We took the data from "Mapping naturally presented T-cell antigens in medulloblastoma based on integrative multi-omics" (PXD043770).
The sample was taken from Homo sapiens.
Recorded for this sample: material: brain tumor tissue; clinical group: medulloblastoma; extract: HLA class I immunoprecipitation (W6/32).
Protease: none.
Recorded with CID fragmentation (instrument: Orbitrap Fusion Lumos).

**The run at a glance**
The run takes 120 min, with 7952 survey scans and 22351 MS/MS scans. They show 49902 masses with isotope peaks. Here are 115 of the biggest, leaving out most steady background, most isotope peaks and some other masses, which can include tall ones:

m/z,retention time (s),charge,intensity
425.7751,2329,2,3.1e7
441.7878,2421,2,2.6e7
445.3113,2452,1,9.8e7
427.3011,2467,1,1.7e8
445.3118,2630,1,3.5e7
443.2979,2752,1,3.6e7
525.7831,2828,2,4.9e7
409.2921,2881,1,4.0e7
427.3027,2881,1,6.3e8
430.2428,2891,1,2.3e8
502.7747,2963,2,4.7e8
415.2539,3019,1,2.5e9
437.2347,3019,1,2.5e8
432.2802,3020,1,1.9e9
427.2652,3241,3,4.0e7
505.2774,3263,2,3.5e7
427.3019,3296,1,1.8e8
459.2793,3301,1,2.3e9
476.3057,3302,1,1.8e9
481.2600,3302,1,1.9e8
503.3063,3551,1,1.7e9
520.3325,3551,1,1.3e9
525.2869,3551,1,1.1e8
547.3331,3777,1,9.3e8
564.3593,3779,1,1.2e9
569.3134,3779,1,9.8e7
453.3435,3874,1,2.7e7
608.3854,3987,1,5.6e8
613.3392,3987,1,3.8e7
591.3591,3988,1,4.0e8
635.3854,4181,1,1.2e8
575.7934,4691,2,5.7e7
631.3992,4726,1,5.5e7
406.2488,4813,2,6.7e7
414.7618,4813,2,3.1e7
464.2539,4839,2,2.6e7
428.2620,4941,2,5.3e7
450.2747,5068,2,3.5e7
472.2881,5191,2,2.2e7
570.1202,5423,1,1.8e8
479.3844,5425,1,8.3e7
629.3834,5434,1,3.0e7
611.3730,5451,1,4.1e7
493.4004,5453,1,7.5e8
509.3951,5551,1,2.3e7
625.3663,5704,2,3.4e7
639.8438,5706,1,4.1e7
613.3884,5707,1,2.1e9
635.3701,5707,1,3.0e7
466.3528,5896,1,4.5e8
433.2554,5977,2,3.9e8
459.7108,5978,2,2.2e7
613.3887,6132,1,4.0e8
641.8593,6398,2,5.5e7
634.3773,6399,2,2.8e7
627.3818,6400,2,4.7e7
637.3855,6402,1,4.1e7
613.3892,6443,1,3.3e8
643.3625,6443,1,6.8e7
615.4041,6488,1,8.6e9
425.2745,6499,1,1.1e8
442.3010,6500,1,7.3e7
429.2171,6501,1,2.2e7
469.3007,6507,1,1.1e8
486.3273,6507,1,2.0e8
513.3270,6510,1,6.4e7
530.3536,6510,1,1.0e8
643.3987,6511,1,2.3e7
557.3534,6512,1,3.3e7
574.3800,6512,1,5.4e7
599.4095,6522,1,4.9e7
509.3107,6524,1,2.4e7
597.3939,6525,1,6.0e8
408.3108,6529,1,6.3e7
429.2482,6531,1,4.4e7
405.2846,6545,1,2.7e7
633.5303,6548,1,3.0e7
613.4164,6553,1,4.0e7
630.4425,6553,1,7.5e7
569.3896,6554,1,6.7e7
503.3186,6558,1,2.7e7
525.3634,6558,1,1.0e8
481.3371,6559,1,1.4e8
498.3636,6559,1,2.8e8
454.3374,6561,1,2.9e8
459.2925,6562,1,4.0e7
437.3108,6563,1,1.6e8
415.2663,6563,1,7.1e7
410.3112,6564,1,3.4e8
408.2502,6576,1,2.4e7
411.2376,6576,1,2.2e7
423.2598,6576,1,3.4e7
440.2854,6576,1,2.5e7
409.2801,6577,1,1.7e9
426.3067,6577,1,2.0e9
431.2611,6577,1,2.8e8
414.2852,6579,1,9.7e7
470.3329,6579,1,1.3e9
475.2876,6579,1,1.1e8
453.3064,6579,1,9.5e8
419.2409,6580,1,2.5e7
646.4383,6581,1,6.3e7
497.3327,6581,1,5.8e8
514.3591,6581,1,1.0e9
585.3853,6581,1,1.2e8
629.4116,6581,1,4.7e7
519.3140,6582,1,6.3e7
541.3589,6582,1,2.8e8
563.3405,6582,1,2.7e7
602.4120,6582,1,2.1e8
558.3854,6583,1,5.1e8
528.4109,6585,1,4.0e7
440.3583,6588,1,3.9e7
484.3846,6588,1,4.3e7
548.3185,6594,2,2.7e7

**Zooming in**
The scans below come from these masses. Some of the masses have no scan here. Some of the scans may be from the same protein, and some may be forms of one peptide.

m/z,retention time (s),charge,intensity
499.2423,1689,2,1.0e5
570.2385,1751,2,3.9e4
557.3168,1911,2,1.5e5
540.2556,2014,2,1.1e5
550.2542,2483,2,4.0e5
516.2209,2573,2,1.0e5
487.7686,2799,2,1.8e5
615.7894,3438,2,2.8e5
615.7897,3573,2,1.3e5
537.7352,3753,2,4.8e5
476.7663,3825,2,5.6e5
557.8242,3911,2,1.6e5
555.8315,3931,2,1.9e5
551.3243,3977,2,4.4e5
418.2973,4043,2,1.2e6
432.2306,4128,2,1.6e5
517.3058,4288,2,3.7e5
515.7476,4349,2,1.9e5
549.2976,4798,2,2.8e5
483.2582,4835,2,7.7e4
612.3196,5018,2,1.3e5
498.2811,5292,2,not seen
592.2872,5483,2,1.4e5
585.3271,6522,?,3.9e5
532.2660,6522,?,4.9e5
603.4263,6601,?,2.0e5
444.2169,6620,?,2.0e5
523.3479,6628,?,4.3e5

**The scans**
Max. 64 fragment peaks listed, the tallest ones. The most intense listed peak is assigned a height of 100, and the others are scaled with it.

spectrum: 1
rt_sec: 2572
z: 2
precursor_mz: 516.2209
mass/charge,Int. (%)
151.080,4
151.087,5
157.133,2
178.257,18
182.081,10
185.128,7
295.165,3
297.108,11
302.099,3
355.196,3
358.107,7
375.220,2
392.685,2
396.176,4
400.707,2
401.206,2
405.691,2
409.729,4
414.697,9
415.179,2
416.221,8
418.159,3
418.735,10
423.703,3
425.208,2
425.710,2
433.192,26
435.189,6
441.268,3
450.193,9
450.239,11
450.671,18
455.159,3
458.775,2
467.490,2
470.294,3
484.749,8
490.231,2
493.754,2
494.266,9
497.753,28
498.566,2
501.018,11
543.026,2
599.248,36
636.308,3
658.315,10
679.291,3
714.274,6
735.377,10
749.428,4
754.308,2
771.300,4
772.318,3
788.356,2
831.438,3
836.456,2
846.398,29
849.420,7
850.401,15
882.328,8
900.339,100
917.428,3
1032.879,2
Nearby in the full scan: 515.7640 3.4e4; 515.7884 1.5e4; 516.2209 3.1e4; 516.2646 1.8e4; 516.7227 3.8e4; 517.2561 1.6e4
Ion assignments:
* 433.192 = y4+
* 599.248 = b5+
* 714.274 = b6+
* 771.300 = b7+
* 900.339 = b8+
* 415.179 = y4-H2O+
* 882.328 = b8-H2O+
* 302.099 = int(DGE)
Candidate: M[+15.9949]PEPQDGEL
Certainty: 99%
Source protein: Synaptic vesicle membrane protein VAT-1 homolog-like (VAT1L, Q9HCJ6)

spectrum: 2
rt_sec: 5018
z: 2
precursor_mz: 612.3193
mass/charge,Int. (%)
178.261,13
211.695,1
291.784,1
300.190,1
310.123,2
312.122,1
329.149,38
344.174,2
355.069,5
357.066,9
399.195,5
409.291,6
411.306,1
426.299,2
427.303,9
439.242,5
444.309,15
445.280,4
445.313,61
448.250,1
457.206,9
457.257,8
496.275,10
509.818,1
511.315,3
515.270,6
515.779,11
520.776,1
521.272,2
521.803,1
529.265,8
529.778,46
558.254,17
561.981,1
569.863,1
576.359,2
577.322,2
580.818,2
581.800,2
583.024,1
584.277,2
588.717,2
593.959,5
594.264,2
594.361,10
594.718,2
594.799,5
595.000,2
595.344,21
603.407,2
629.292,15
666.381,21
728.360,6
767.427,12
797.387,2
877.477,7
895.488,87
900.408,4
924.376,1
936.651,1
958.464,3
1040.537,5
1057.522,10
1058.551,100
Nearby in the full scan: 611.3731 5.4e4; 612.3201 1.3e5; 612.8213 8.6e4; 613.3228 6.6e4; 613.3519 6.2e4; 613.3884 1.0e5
Ion assignments:
* 329.149 = y2+
* 457.206 = y3+
* 558.254 = y4+
* 629.292 = y5+
* 728.360 = y6+
* 900.408 = y8+
* 496.275 = b5+
* 595.344 = b6+
* 666.381 = b7+
* 767.427 = b8+
* 895.488 = b9+
* 1058.551 = b10+
* 877.477 = b9-H2O+
* 1040.537 = b10-H2O+
Candidate: LPIGDVATQYF
Certainty: 99%
Source protein: T-complex protein 1 subunit eta (CCT7, Q99832)

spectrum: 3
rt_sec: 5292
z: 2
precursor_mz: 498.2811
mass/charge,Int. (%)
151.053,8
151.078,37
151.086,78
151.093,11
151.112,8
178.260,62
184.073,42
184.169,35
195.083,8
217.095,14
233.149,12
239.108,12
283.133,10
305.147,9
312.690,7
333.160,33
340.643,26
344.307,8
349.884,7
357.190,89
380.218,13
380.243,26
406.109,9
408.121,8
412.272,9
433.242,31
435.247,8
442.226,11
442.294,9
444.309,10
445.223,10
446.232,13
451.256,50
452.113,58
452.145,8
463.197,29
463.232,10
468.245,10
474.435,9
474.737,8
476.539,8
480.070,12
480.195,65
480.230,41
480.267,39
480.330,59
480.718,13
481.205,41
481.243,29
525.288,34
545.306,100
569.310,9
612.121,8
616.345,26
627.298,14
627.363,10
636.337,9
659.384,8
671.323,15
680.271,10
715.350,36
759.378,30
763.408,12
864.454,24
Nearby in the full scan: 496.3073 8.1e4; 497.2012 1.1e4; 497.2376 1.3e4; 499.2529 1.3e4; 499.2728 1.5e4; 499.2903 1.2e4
Ion assignments:
* 233.149 = y2+
* 380.218 = y3+
* 451.256 = y4+
* 636.337 = y6+
* 545.306 = b5+
* 616.345 = b6+
* 763.408 = b7+
* 864.454 = b8+
* 433.242 = y4-H2O+
Candidate: VFLGQAFTI
Certainty: 99%
Source protein: Derlin-2 (DERL2, Q9GZP9)

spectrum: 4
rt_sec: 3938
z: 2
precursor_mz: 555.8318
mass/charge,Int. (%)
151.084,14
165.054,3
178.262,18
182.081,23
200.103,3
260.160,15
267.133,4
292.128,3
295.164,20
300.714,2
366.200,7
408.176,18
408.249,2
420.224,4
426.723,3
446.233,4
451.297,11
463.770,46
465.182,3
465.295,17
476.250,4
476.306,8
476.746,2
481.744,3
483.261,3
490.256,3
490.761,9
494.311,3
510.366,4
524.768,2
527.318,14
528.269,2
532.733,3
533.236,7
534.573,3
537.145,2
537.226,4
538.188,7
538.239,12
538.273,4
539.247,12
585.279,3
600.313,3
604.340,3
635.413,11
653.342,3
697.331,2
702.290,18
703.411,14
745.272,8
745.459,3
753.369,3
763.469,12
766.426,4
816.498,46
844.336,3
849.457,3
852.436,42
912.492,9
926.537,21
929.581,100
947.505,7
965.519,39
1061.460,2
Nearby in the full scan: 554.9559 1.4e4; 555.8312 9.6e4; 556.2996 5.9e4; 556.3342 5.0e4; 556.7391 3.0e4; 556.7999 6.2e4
Ion assignments:
* 182.081 = y1+
* 295.164 = y2+
* 408.249 = y3+
* 635.413 = y5+
* 763.469 = y6+
* 926.537 = y7+
* 463.770 = y7++
* 476.250 = b4+
* 604.340 = b5+
* 703.411 = b6+
* 816.498 = b7+
* 929.581 = b8+
* 465.295 = b8++
* 292.128 = int(YQ)
* 420.224 = int(YQK)
Candidate: ALYQKVLLY
Certainty: 99%
Source protein: Structure-specific endonuclease subunit SLX4 (SLX4, Q8IY92)

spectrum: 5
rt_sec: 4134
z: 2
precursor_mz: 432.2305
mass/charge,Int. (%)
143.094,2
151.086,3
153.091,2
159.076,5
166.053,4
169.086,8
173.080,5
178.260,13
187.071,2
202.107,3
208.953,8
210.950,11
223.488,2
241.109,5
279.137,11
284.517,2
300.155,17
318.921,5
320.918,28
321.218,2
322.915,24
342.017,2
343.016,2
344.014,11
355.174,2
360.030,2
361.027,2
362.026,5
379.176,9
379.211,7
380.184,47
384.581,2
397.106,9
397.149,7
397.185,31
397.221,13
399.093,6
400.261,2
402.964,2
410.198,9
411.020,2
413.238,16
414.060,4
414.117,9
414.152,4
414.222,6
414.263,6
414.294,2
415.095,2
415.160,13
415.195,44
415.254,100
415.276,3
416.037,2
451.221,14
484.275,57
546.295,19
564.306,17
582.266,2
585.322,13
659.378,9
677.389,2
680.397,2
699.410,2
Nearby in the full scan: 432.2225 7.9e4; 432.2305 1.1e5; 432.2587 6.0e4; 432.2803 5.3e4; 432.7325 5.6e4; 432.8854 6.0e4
Ion assignments:
* 166.053 = y1+
* 279.137 = y2+
* 380.184 = y3+
* 451.221 = y4+
* 564.306 = y5+
* 677.389 = y6+
* 187.071 = b2+
* 300.155 = b3+
* 413.238 = b4+
* 484.275 = b5+
* 585.322 = b6+
* 546.295 = y5-H2O+
* 659.378 = y6-H2O+
* 680.397 = b7-H2O+
* 159.076 = a2+
Candidate: DAILATLM[+15.9949]
Certainty: 99%
Source protein: Eukaryotic translation initiation factor 3 subunit D (EIF3D, O15371)

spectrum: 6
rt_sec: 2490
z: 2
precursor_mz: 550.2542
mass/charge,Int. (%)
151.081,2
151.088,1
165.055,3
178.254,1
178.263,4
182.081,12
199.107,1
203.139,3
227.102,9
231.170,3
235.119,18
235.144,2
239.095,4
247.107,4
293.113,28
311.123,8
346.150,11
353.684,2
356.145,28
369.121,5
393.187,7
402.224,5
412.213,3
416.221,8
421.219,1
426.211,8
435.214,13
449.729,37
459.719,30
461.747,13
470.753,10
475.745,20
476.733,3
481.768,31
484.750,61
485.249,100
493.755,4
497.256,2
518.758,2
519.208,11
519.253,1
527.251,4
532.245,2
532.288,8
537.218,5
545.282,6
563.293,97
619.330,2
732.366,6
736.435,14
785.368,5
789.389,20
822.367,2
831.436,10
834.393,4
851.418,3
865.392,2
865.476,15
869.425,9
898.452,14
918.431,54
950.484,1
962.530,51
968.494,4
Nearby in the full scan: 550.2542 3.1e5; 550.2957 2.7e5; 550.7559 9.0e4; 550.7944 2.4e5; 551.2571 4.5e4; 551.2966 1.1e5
Ion assignments:
* 182.081 = y1+
* 311.123 = y2+
* 537.218 = y4+
* 865.392 = y7+
* 235.119 = b2+
* 563.293 = b5+
* 789.389 = b7+
* 918.431 = b8+
* 459.719 = b8++
* 293.113 = y2-H2O+
* 519.208 = y4-H2O+
* 545.282 = b5-H2O+
* 356.145 = int(PEE)
Candidate: HPSLQPEEY
Certainty: 99%
Source protein: Protein OS-9 (OS9, Q13438)
Probably mixed in: HPERVSYVL (2+, m/z 550.30): y2+ 231.170, b5+ 619.330, y6+ 736.435, y7+ 865.476, b7+ 869.425, y8+ 962.530, b8+ 968.494

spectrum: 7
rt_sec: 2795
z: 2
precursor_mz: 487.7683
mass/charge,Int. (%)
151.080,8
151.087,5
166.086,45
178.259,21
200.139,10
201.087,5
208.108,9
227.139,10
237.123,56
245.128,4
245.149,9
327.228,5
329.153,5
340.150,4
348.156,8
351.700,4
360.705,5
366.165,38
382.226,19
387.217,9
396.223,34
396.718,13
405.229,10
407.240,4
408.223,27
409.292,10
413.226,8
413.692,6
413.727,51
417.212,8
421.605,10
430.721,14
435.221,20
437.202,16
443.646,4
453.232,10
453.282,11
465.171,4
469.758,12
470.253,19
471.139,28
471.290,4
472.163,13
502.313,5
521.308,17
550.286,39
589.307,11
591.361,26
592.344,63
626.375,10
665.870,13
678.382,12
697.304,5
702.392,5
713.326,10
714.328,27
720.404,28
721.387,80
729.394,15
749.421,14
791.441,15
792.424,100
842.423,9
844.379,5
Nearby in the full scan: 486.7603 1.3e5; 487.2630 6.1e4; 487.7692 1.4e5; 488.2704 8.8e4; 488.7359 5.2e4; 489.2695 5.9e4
Ion assignments:
* 166.086 = y1+
* 237.123 = y2+
* 366.165 = y3+
* 437.202 = y4+
* 550.286 = y5+
* 678.382 = y6+
* 749.421 = y7+
* 405.229 = b8++
* 348.156 = y3-H2O+
* 208.108 = b2-H2O+
* 407.240 = b4-H2O+
* 408.223 = b4-NH3+
* 521.308 = b5-NH3+
* 591.361 = b6-H2O+
* 592.344 = b6-NH3+
* 720.404 = b7-H2O+
* 721.387 = b7-NH3+
* 360.705 = b7-H2O++
* 791.441 = b8-H2O+
* 792.424 = b8-NH3+
* 396.223 = b8-H2O++
* 396.718 = b8-NH3++
* 200.139 = int(AK)
* 201.087 = int(AE)
Candidate: QPAKLAEAF
Certainty: 99%
Source protein: Protein NDRG1 (NDRG1, Q92597)

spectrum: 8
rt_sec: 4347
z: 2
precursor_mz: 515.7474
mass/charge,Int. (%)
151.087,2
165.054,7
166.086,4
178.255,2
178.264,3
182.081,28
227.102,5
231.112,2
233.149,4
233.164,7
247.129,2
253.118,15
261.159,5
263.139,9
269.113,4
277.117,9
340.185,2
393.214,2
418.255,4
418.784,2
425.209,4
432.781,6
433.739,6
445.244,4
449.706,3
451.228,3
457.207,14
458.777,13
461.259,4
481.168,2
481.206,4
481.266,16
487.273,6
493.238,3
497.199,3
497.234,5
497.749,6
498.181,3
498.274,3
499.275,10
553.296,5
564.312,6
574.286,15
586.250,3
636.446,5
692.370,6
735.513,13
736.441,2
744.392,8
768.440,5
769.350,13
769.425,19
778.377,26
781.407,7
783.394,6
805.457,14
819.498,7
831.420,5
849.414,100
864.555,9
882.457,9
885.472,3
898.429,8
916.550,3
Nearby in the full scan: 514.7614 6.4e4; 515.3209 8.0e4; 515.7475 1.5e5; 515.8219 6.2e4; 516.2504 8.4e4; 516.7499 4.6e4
Ion assignments:
* 182.081 = y1+
* 253.118 = y2+
* 457.207 = y4+
* 586.250 = y5+
* 445.244 = b4+
* 574.286 = b5+
* 778.377 = b7+
* 849.414 = b8+
Candidate: LPYAEGFAY
Certainty: 99%
Source protein: ETS translocation variant 5 (ETV5, P41161)
Probably mixed in: LPAKILVEF (2+, m/z 515.32): y1+ 166.086, b6+ 636.446, b7+ 735.513, y7+ 819.498, b8+ 864.555, y8+ 916.550

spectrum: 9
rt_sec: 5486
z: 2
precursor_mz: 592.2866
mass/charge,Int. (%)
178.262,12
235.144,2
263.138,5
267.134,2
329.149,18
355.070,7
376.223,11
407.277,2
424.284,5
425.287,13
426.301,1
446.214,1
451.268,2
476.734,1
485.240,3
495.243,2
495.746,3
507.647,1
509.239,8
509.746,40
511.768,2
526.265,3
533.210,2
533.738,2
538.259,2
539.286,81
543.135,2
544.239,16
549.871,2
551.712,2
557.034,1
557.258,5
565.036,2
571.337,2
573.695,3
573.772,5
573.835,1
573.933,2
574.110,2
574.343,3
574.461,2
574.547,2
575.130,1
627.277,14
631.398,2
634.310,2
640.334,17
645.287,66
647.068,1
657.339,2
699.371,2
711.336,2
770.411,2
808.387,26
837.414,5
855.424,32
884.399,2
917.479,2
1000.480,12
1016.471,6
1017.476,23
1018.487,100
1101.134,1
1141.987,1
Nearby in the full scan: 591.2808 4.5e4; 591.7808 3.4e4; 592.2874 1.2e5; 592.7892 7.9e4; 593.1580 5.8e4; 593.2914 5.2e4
Ion assignments:
* 329.149 = y2+
* 539.286 = y4+
* 640.334 = y5+
* 884.399 = y7+
* 544.239 = b4+
* 645.287 = b5+
* 855.424 = b7+
* 1018.487 = b8+
* 627.277 = b5-H2O+
* 837.414 = b7-H2O+
* 1000.480 = b8-H2O+
Candidate: IWDETPLYF
Certainty: 99%
Source protein: NAD(P)H dehydrogenase [quinone] 1 (NQO1, P15559)

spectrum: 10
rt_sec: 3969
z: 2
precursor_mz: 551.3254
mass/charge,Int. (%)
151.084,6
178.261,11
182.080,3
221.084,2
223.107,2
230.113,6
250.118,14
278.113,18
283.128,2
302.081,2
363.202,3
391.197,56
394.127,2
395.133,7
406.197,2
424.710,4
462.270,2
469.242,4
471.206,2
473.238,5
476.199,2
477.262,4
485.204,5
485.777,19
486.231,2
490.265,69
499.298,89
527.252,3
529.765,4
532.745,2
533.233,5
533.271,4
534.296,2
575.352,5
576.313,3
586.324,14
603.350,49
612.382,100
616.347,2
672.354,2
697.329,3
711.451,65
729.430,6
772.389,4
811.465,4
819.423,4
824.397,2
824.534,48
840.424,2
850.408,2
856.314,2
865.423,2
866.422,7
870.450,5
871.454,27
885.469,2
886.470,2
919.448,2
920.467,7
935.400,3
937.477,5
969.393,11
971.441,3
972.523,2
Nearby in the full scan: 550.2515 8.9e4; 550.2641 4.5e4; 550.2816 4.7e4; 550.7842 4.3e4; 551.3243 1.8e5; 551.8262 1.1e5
Ion assignments:
* 499.298 = y4+
* 612.382 = y5+
* 711.451 = y6+
* 824.534 = y7+
* 278.113 = b2+
* 391.197 = b3+
* 490.265 = b4+
* 603.350 = b5+
* 485.777 = b8++
* 473.238 = b4-NH3+
* 586.324 = b5-NH3+
* 477.262 = b8-NH3++
* 250.118 = a2+
* 363.202 = a3+
* 462.270 = a4+
* 575.352 = a5+
Candidate: NYLVLPNRI
Certainty: 99%
Source protein: Extended synaptotagmin-2 (ESYT2, A0FGR8)
Probably mixed in: KFSNVTM[+15.9949]LF (2+, m/z 551.78): y4+ 527.252, b5+ 576.313, b7+ 824.397, b8+ 937.477

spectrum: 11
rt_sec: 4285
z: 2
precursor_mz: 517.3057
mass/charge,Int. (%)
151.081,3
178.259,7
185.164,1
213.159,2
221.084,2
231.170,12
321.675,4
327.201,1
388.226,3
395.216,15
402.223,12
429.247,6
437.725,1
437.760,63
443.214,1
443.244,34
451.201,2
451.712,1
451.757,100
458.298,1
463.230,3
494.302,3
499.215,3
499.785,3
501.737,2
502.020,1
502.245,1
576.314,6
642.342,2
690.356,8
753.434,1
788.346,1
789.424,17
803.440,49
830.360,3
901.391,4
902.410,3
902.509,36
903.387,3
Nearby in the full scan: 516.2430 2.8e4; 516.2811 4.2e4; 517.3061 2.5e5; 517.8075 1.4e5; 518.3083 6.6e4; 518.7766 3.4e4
Ion assignments:
* 231.170 = y2+
* 458.298 = y4+
* 463.230 = b4+
* 576.314 = b5+
* 690.356 = b6+
* 803.440 = b7+
* 402.223 = b7++
* 902.509 = b8+
* 451.757 = b8++
* 213.159 = y2-H2O+
* 443.244 = b8-NH3++
* 327.201 = int(NIV)
Candidate: LPDHINIVL
Certainty: 99%
Source protein: NudC domain-containing protein 1 (NUDCD1, Q96RS6)

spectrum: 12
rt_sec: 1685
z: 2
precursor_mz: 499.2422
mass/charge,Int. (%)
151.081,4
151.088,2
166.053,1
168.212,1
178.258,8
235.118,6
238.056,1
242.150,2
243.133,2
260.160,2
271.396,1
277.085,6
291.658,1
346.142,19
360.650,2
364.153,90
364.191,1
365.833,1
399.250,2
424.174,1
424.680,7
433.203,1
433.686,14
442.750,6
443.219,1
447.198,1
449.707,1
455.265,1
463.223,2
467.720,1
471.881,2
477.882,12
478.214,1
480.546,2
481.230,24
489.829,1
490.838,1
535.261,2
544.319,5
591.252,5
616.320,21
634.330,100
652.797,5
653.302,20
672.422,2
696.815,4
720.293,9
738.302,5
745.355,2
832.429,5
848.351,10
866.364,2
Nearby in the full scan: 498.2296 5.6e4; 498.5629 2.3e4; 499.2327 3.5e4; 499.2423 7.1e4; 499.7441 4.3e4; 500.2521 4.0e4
Ion assignments:
* 166.053 = y1+
* 364.153 = y3+
* 463.223 = y4+
* 235.118 = b2+
* 535.261 = b6+
* 634.330 = b7+
* 832.429 = b9+
* 346.142 = y3-H2O+
* 745.355 = y8-H2O+
* 616.320 = b7-H2O+
Candidate: HPGAATVPTM[+15.9949]
Certainty: 90%
Source protein: DAZ-associated protein 2 (DAZAP2, Q15038)

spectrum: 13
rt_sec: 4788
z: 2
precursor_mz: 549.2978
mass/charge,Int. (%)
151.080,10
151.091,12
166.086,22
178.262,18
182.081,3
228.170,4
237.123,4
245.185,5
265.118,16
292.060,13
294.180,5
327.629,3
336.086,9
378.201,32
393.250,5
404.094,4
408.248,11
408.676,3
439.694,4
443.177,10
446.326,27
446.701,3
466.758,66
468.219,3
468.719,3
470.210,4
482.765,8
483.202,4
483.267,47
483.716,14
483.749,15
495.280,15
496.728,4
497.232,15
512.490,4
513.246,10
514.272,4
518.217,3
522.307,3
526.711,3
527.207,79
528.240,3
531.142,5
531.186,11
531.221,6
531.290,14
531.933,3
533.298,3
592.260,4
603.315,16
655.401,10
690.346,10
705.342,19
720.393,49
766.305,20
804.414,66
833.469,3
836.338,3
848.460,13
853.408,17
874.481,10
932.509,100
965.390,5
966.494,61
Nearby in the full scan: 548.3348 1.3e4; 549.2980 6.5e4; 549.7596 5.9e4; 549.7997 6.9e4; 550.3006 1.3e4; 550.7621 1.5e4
Ion assignments:
* 245.185 = y2+
* 408.248 = y3+
* 495.280 = y4+
* 720.393 = y6+
* 833.469 = y7+
* 265.118 = b2+
* 378.201 = b3+
* 603.315 = b5+
* 690.346 = b6+
* 853.408 = b7+
* 966.494 = b8+
* 237.123 = a2+
Candidate: TYLPQSYLI
Certainty: 99%
Source protein: Integral membrane protein 2B (ITM2B, Q9Y287)

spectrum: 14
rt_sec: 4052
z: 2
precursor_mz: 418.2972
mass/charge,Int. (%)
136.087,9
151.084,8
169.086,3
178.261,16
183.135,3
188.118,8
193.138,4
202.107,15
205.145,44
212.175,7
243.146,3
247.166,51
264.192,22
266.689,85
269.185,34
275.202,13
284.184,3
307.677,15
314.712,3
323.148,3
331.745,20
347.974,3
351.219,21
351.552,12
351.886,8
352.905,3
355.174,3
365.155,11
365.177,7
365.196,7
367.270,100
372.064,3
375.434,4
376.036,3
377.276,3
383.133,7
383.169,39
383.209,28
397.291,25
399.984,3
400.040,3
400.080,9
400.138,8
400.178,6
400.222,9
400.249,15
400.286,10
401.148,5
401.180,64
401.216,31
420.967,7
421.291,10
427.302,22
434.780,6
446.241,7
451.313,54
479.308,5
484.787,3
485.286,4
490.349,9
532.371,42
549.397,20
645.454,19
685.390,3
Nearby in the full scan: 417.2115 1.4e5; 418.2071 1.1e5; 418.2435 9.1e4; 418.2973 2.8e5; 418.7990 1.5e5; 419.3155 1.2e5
Ion assignments: no ion series assigned
Candidate: unknown

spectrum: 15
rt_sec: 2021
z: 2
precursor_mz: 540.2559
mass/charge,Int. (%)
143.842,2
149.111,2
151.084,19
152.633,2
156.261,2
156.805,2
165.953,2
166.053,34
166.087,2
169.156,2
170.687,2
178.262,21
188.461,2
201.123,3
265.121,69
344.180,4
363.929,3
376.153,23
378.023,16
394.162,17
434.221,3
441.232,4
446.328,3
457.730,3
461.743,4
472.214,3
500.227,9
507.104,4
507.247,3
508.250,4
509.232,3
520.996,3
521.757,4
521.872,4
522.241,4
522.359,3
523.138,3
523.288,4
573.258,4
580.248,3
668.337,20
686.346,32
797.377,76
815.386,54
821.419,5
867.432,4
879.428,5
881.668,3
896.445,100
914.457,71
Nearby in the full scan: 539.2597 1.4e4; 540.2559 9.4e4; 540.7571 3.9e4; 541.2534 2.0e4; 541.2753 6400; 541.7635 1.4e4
Ion assignments:
* 166.053 = y1+
* 265.121 = y2+
* 394.162 = y3+
* 507.247 = y4+
* 879.428 = y7+
* 472.214 = b4+
* 573.258 = b5+
* 686.346 = b6+
* 815.386 = b7+
* 914.457 = b8+
* 457.730 = b8++
* 201.123 = y2-CH4SO+
* 376.153 = y3-H2O+
* 668.337 = b6-H2O+
* 797.377 = b7-H2O+
* 896.445 = b8-H2O+
* 344.180 = int(TLE)
Candidate: EADRTLEVM[+15.9949]
Certainty: 99%
Source protein: Transcription factor NF-E2 45 kDa subunit (NFE2, Q16621)

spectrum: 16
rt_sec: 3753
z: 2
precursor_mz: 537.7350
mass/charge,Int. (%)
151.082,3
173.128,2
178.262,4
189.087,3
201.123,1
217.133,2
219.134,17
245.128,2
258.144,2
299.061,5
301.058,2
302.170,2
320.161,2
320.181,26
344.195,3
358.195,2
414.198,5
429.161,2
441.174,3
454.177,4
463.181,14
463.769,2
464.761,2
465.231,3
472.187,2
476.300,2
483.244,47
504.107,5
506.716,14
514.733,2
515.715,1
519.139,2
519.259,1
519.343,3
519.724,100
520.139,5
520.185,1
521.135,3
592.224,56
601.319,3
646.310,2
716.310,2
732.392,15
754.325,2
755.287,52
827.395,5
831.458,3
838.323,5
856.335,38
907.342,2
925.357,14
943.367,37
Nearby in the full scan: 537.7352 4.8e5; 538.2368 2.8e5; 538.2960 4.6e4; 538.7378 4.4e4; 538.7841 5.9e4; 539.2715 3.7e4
Ion assignments:
* 219.134 = y2+
* 320.181 = y3+
* 483.244 = y4+
* 646.310 = y5+
* 429.161 = b4+
* 592.224 = b5+
* 755.287 = b6+
* 856.335 = b7+
* 943.367 = b8+
* 201.123 = y2-H2O+
* 302.170 = y3-H2O+
* 465.231 = y4-H2O+
* 838.323 = b7-H2O+
* 925.357 = b8-H2O+
* 189.087 = int(TS)
Candidate: SPEDYYTSL
Certainty: 99%
Source protein: Endothelial PAS domain-containing protein 1 (EPAS1, Q99814)

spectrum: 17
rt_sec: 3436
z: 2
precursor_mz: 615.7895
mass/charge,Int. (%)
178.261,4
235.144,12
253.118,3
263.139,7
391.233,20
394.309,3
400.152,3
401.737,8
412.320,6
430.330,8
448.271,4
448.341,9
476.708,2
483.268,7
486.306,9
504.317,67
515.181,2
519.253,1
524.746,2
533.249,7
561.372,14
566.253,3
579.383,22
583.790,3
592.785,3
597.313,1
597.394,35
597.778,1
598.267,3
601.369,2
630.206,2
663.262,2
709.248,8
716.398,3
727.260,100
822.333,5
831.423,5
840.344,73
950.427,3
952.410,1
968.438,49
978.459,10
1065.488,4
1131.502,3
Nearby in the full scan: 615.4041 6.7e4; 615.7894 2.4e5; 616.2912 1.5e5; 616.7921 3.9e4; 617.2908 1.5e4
Ion assignments:
* 253.118 = y2+
* 400.152 = y3+
* 515.181 = y4+
* 630.206 = y5+
* 727.260 = y6+
* 840.344 = y7+
* 968.438 = y8+
* 1131.502 = y9+
* 566.253 = y9++
* 263.139 = b2+
* 391.233 = b3+
* 504.317 = b4+
* 601.369 = b5+
* 716.398 = b6+
* 831.423 = b7+
* 978.459 = b8+
* 1065.488 = b9+
* 533.249 = b9++
* 663.262 = y6-CH4SO+
* 709.248 = y6-H2O+
* 822.333 = y7-H2O+
* 950.427 = y8-H2O+
* 486.306 = b4-H2O+
* 235.144 = a2+
* 583.790 = precursor-CH4SO++
Candidate: VYKIPDDM[+15.9949]SF
Certainty: 99%
Source protein: Synaptic vesicle membrane protein VAT-1 homolog-like (VAT1L, Q9HCJ6)

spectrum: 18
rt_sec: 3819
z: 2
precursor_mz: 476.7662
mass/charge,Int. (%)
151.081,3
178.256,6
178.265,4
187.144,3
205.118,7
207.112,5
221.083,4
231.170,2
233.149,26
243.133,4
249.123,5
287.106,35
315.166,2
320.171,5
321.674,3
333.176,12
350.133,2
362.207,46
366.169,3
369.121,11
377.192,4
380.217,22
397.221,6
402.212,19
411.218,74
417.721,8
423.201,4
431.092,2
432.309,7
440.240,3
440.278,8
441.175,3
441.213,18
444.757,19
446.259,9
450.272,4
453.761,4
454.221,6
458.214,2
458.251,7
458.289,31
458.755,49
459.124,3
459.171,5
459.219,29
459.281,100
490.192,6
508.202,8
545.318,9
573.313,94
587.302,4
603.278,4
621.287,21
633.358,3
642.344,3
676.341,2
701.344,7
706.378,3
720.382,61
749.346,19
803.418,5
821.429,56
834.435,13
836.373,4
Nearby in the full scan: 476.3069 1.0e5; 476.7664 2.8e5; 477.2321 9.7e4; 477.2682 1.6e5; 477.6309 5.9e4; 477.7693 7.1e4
Ion assignments:
* 233.149 = y2+
* 380.217 = y3+
* 633.358 = y6+
* 320.171 = b2+
* 377.192 = b3+
* 573.313 = b5+
* 720.382 = b6+
* 821.429 = b7+
* 411.218 = b7++
* 362.207 = y3-H2O+
* 803.418 = b7-H2O+
* 402.212 = b7-H2O++
* 545.318 = a5+
* 249.123 = int(FT)
Candidate: RYGPVFTI
Certainty: 99%
Source protein: Cytochrome P450 2A13 (CYP2A13, Q16696) (or a close relative)
Probably mixed in: SFDSALQSV (2+, m/z 477.23): y2+ 205.118, y3+ 333.176, b3+ 350.133, y4+ 446.259, b5+ 508.202, b6+ 621.287, b7+ 749.346, b8+ 836.373

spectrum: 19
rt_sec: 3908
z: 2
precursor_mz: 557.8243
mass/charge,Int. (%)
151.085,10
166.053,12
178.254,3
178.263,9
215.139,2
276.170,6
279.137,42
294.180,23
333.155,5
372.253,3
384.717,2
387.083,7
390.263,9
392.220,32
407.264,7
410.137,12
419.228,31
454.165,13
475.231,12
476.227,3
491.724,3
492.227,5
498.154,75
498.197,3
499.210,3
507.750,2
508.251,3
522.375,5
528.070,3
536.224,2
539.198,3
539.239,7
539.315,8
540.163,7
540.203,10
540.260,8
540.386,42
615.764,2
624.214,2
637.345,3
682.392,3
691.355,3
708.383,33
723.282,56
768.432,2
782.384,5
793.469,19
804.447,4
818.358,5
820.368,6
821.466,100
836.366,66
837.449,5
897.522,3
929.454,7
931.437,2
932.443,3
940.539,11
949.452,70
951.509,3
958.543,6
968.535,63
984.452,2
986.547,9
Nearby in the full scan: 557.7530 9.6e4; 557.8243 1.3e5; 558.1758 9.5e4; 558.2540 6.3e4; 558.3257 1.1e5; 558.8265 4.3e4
Ion assignments:
* 294.180 = y2+
* 407.264 = y3+
* 682.392 = y6+
* 958.543 = y8+
* 637.345 = b5+
* 708.383 = b6+
* 821.466 = b7+
* 968.535 = b8+
* 276.170 = y2-H2O+
* 691.355 = b6-NH3+
* 804.447 = b7-NH3+
* 951.509 = b8-NH3+
* 793.469 = a7+
* 940.539 = a8+
Candidate: RLYFGALFK
Certainty: 99%
Source protein: Cas scaffolding protein family member 4 (CASS4, Q9NQ75)

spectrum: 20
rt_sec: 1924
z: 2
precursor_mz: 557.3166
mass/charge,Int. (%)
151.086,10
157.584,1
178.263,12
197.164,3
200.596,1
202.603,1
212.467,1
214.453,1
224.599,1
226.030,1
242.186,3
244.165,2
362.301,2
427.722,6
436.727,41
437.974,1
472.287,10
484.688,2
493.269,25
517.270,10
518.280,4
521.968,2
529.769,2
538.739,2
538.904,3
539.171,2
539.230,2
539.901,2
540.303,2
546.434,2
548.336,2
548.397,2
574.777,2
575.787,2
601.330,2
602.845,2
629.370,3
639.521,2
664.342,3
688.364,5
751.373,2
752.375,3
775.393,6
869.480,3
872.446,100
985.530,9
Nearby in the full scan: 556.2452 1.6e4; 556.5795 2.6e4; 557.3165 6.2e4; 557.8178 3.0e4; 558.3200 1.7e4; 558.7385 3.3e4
Ion assignments:
* 472.287 = y4+
* 601.330 = y5+
* 688.364 = y6+
* 775.393 = y7+
* 872.446 = y8+
* 436.727 = y8++
* 985.530 = y9+
* 493.269 = y9++
* 242.186 = b2+
* 427.722 = y8-H2O++
Candidate: KLPSSEPLSR
Certainty: 99%
Source protein: Sarcospan (SSPN, Q14714)

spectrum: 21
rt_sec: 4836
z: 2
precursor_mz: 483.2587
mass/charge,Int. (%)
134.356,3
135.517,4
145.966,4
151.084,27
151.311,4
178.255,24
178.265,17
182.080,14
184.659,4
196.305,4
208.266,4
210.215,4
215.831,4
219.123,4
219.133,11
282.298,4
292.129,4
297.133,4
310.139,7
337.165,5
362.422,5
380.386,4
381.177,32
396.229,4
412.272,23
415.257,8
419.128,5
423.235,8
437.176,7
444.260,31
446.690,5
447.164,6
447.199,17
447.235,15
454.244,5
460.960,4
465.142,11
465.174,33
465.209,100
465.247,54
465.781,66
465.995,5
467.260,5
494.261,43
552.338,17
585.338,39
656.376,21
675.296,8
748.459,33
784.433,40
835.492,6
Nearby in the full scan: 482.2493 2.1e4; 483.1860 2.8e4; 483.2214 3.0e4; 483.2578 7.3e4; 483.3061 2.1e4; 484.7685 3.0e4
Ion assignments:
* 182.080 = y1+
* 310.139 = y2+
* 381.177 = y3+
* 494.261 = y4+
* 585.338 = b6+
* 656.376 = b7+
* 784.433 = b8+
* 292.129 = y2-H2O+
* 454.244 = b5-H2O+
Candidate: GPFGLIAQY
Certainty: 99%
Source protein: Vacuolar protein sorting-associated protein 33A (VPS33A, Q96AX1)

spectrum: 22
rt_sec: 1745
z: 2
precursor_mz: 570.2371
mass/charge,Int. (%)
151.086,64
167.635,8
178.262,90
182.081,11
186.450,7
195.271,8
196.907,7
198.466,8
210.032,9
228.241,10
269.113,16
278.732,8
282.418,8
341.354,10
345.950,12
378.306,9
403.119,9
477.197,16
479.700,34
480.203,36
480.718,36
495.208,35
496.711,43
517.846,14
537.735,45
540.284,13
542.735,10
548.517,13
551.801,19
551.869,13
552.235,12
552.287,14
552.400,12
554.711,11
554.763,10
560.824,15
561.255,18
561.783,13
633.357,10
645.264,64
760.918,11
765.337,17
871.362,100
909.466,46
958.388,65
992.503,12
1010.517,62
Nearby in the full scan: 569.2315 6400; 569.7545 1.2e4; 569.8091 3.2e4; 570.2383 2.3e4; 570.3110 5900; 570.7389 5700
Ion assignments:
* 182.081 = y1+
* 269.113 = y2+
* 495.208 = y4+
* 645.264 = b5+
* 871.362 = b7+
* 958.388 = b8+
* 479.700 = b8++
* 477.197 = y4-H2O+
* 480.203 = b8++ 13C
Candidate: RPM[+15.9949]DEPESY
Certainty: 90%
Source protein: Procollagen galactosyltransferase 2 (COLGALT2, Q8IYK4)
Probably mixed in: KTFEGNLTTK (2+, m/z 569.81): y6+ 633.357, y8+ 909.466, b9+ 992.503, y9+ 1010.517

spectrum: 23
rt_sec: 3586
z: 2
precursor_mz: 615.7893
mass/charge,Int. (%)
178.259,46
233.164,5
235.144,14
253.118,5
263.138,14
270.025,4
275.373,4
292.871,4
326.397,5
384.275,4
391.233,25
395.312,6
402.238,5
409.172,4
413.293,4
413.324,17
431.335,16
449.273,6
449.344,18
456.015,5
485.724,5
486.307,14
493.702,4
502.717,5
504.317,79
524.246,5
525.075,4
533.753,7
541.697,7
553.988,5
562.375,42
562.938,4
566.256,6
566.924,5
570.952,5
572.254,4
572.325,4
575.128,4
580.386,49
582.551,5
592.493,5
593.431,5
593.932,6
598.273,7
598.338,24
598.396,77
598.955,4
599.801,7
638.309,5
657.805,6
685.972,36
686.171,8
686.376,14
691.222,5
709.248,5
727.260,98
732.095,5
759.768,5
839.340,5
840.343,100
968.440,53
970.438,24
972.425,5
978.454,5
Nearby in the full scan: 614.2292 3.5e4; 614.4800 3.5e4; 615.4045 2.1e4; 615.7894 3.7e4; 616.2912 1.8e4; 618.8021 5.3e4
The same precursor as scan 17, but 3 min later. The peaks in common include scan 17's b3+, b4+, b8+, y2+, y6+, y7+, y8+ and y9++.
Ion assignments:
* 253.118 = y2+
* 727.260 = y6+
* 840.343 = y7+
* 968.440 = y8+
* 566.256 = y9++
* 263.138 = b2+
* 391.233 = b3+
* 504.317 = b4+
* 978.454 = b8+
* 709.248 = y6-H2O+
* 486.307 = b4-H2O+
* 524.246 = b9-H2O++
* 235.144 = a2+
Candidate: VYKIPDDM[+15.9949]SF
Certainty: 99%
Source protein: Synaptic vesicle membrane protein VAT-1 homolog-like (VAT1L, Q9HCJ6)

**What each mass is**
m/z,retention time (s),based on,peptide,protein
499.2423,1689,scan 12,HPGAATVPTM[+15.9949],DAZAP2
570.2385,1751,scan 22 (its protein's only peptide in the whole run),RPM[+15.9949]DEPESY,COLGALT2 (rests on one peptide)
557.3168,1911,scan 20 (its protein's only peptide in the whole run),KLPSSEPLSR,SSPN (rests on one peptide)
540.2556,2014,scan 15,EADRTLEVM[+15.9949],NFE2
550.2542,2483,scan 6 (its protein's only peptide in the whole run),HPSLQPEEY,OS9 (rests on one peptide)
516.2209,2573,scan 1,M[+15.9949]PEPQDGEL,VAT1L
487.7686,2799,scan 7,QPAKLAEAF,NDRG1
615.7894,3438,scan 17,VYKIPDDM[+15.9949]SF,VAT1L
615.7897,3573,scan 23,VYKIPDDM[+15.9949]SF,VAT1L
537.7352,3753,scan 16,SPEDYYTSL,EPAS1
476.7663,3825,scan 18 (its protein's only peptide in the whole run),RYGPVFTI,CYP2A13 (or a close relative) (rests on one peptide)
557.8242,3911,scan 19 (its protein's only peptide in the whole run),RLYFGALFK,CASS4 (rests on one peptide)
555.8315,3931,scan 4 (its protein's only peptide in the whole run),ALYQKVLLY,SLX4 (rests on one peptide)
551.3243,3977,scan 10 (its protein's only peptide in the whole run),NYLVLPNRI,ESYT2 (rests on one peptide)
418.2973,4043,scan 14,no label,-
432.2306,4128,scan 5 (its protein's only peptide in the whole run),DAILATLM[+15.9949],EIF3D (rests on one peptide)
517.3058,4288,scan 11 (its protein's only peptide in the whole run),LPDHINIVL,NUDCD1 (rests on one peptide)
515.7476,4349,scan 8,LPYAEGFAY,ETV5
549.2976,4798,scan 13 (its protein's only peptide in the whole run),TYLPQSYLI,ITM2B (rests on one peptide)
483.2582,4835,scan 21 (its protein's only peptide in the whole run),GPFGLIAQY,VPS33A (rests on one peptide)
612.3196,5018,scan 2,LPIGDVATQYF,CCT7
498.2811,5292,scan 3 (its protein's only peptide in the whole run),VFLGQAFTI,DERL2 (rests on one peptide)
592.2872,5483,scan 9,IWDETPLYF,NQO1
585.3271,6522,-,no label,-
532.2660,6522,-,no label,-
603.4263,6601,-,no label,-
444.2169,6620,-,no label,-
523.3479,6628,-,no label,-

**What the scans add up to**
- Scans 1, 17 and 23: 2 peptides of Synaptic vesicle membrane protein VAT-1 homolog-like (VAT1L, Q9HCJ6). These scans cover residues 63-71 and 146-155 of its 419 residues.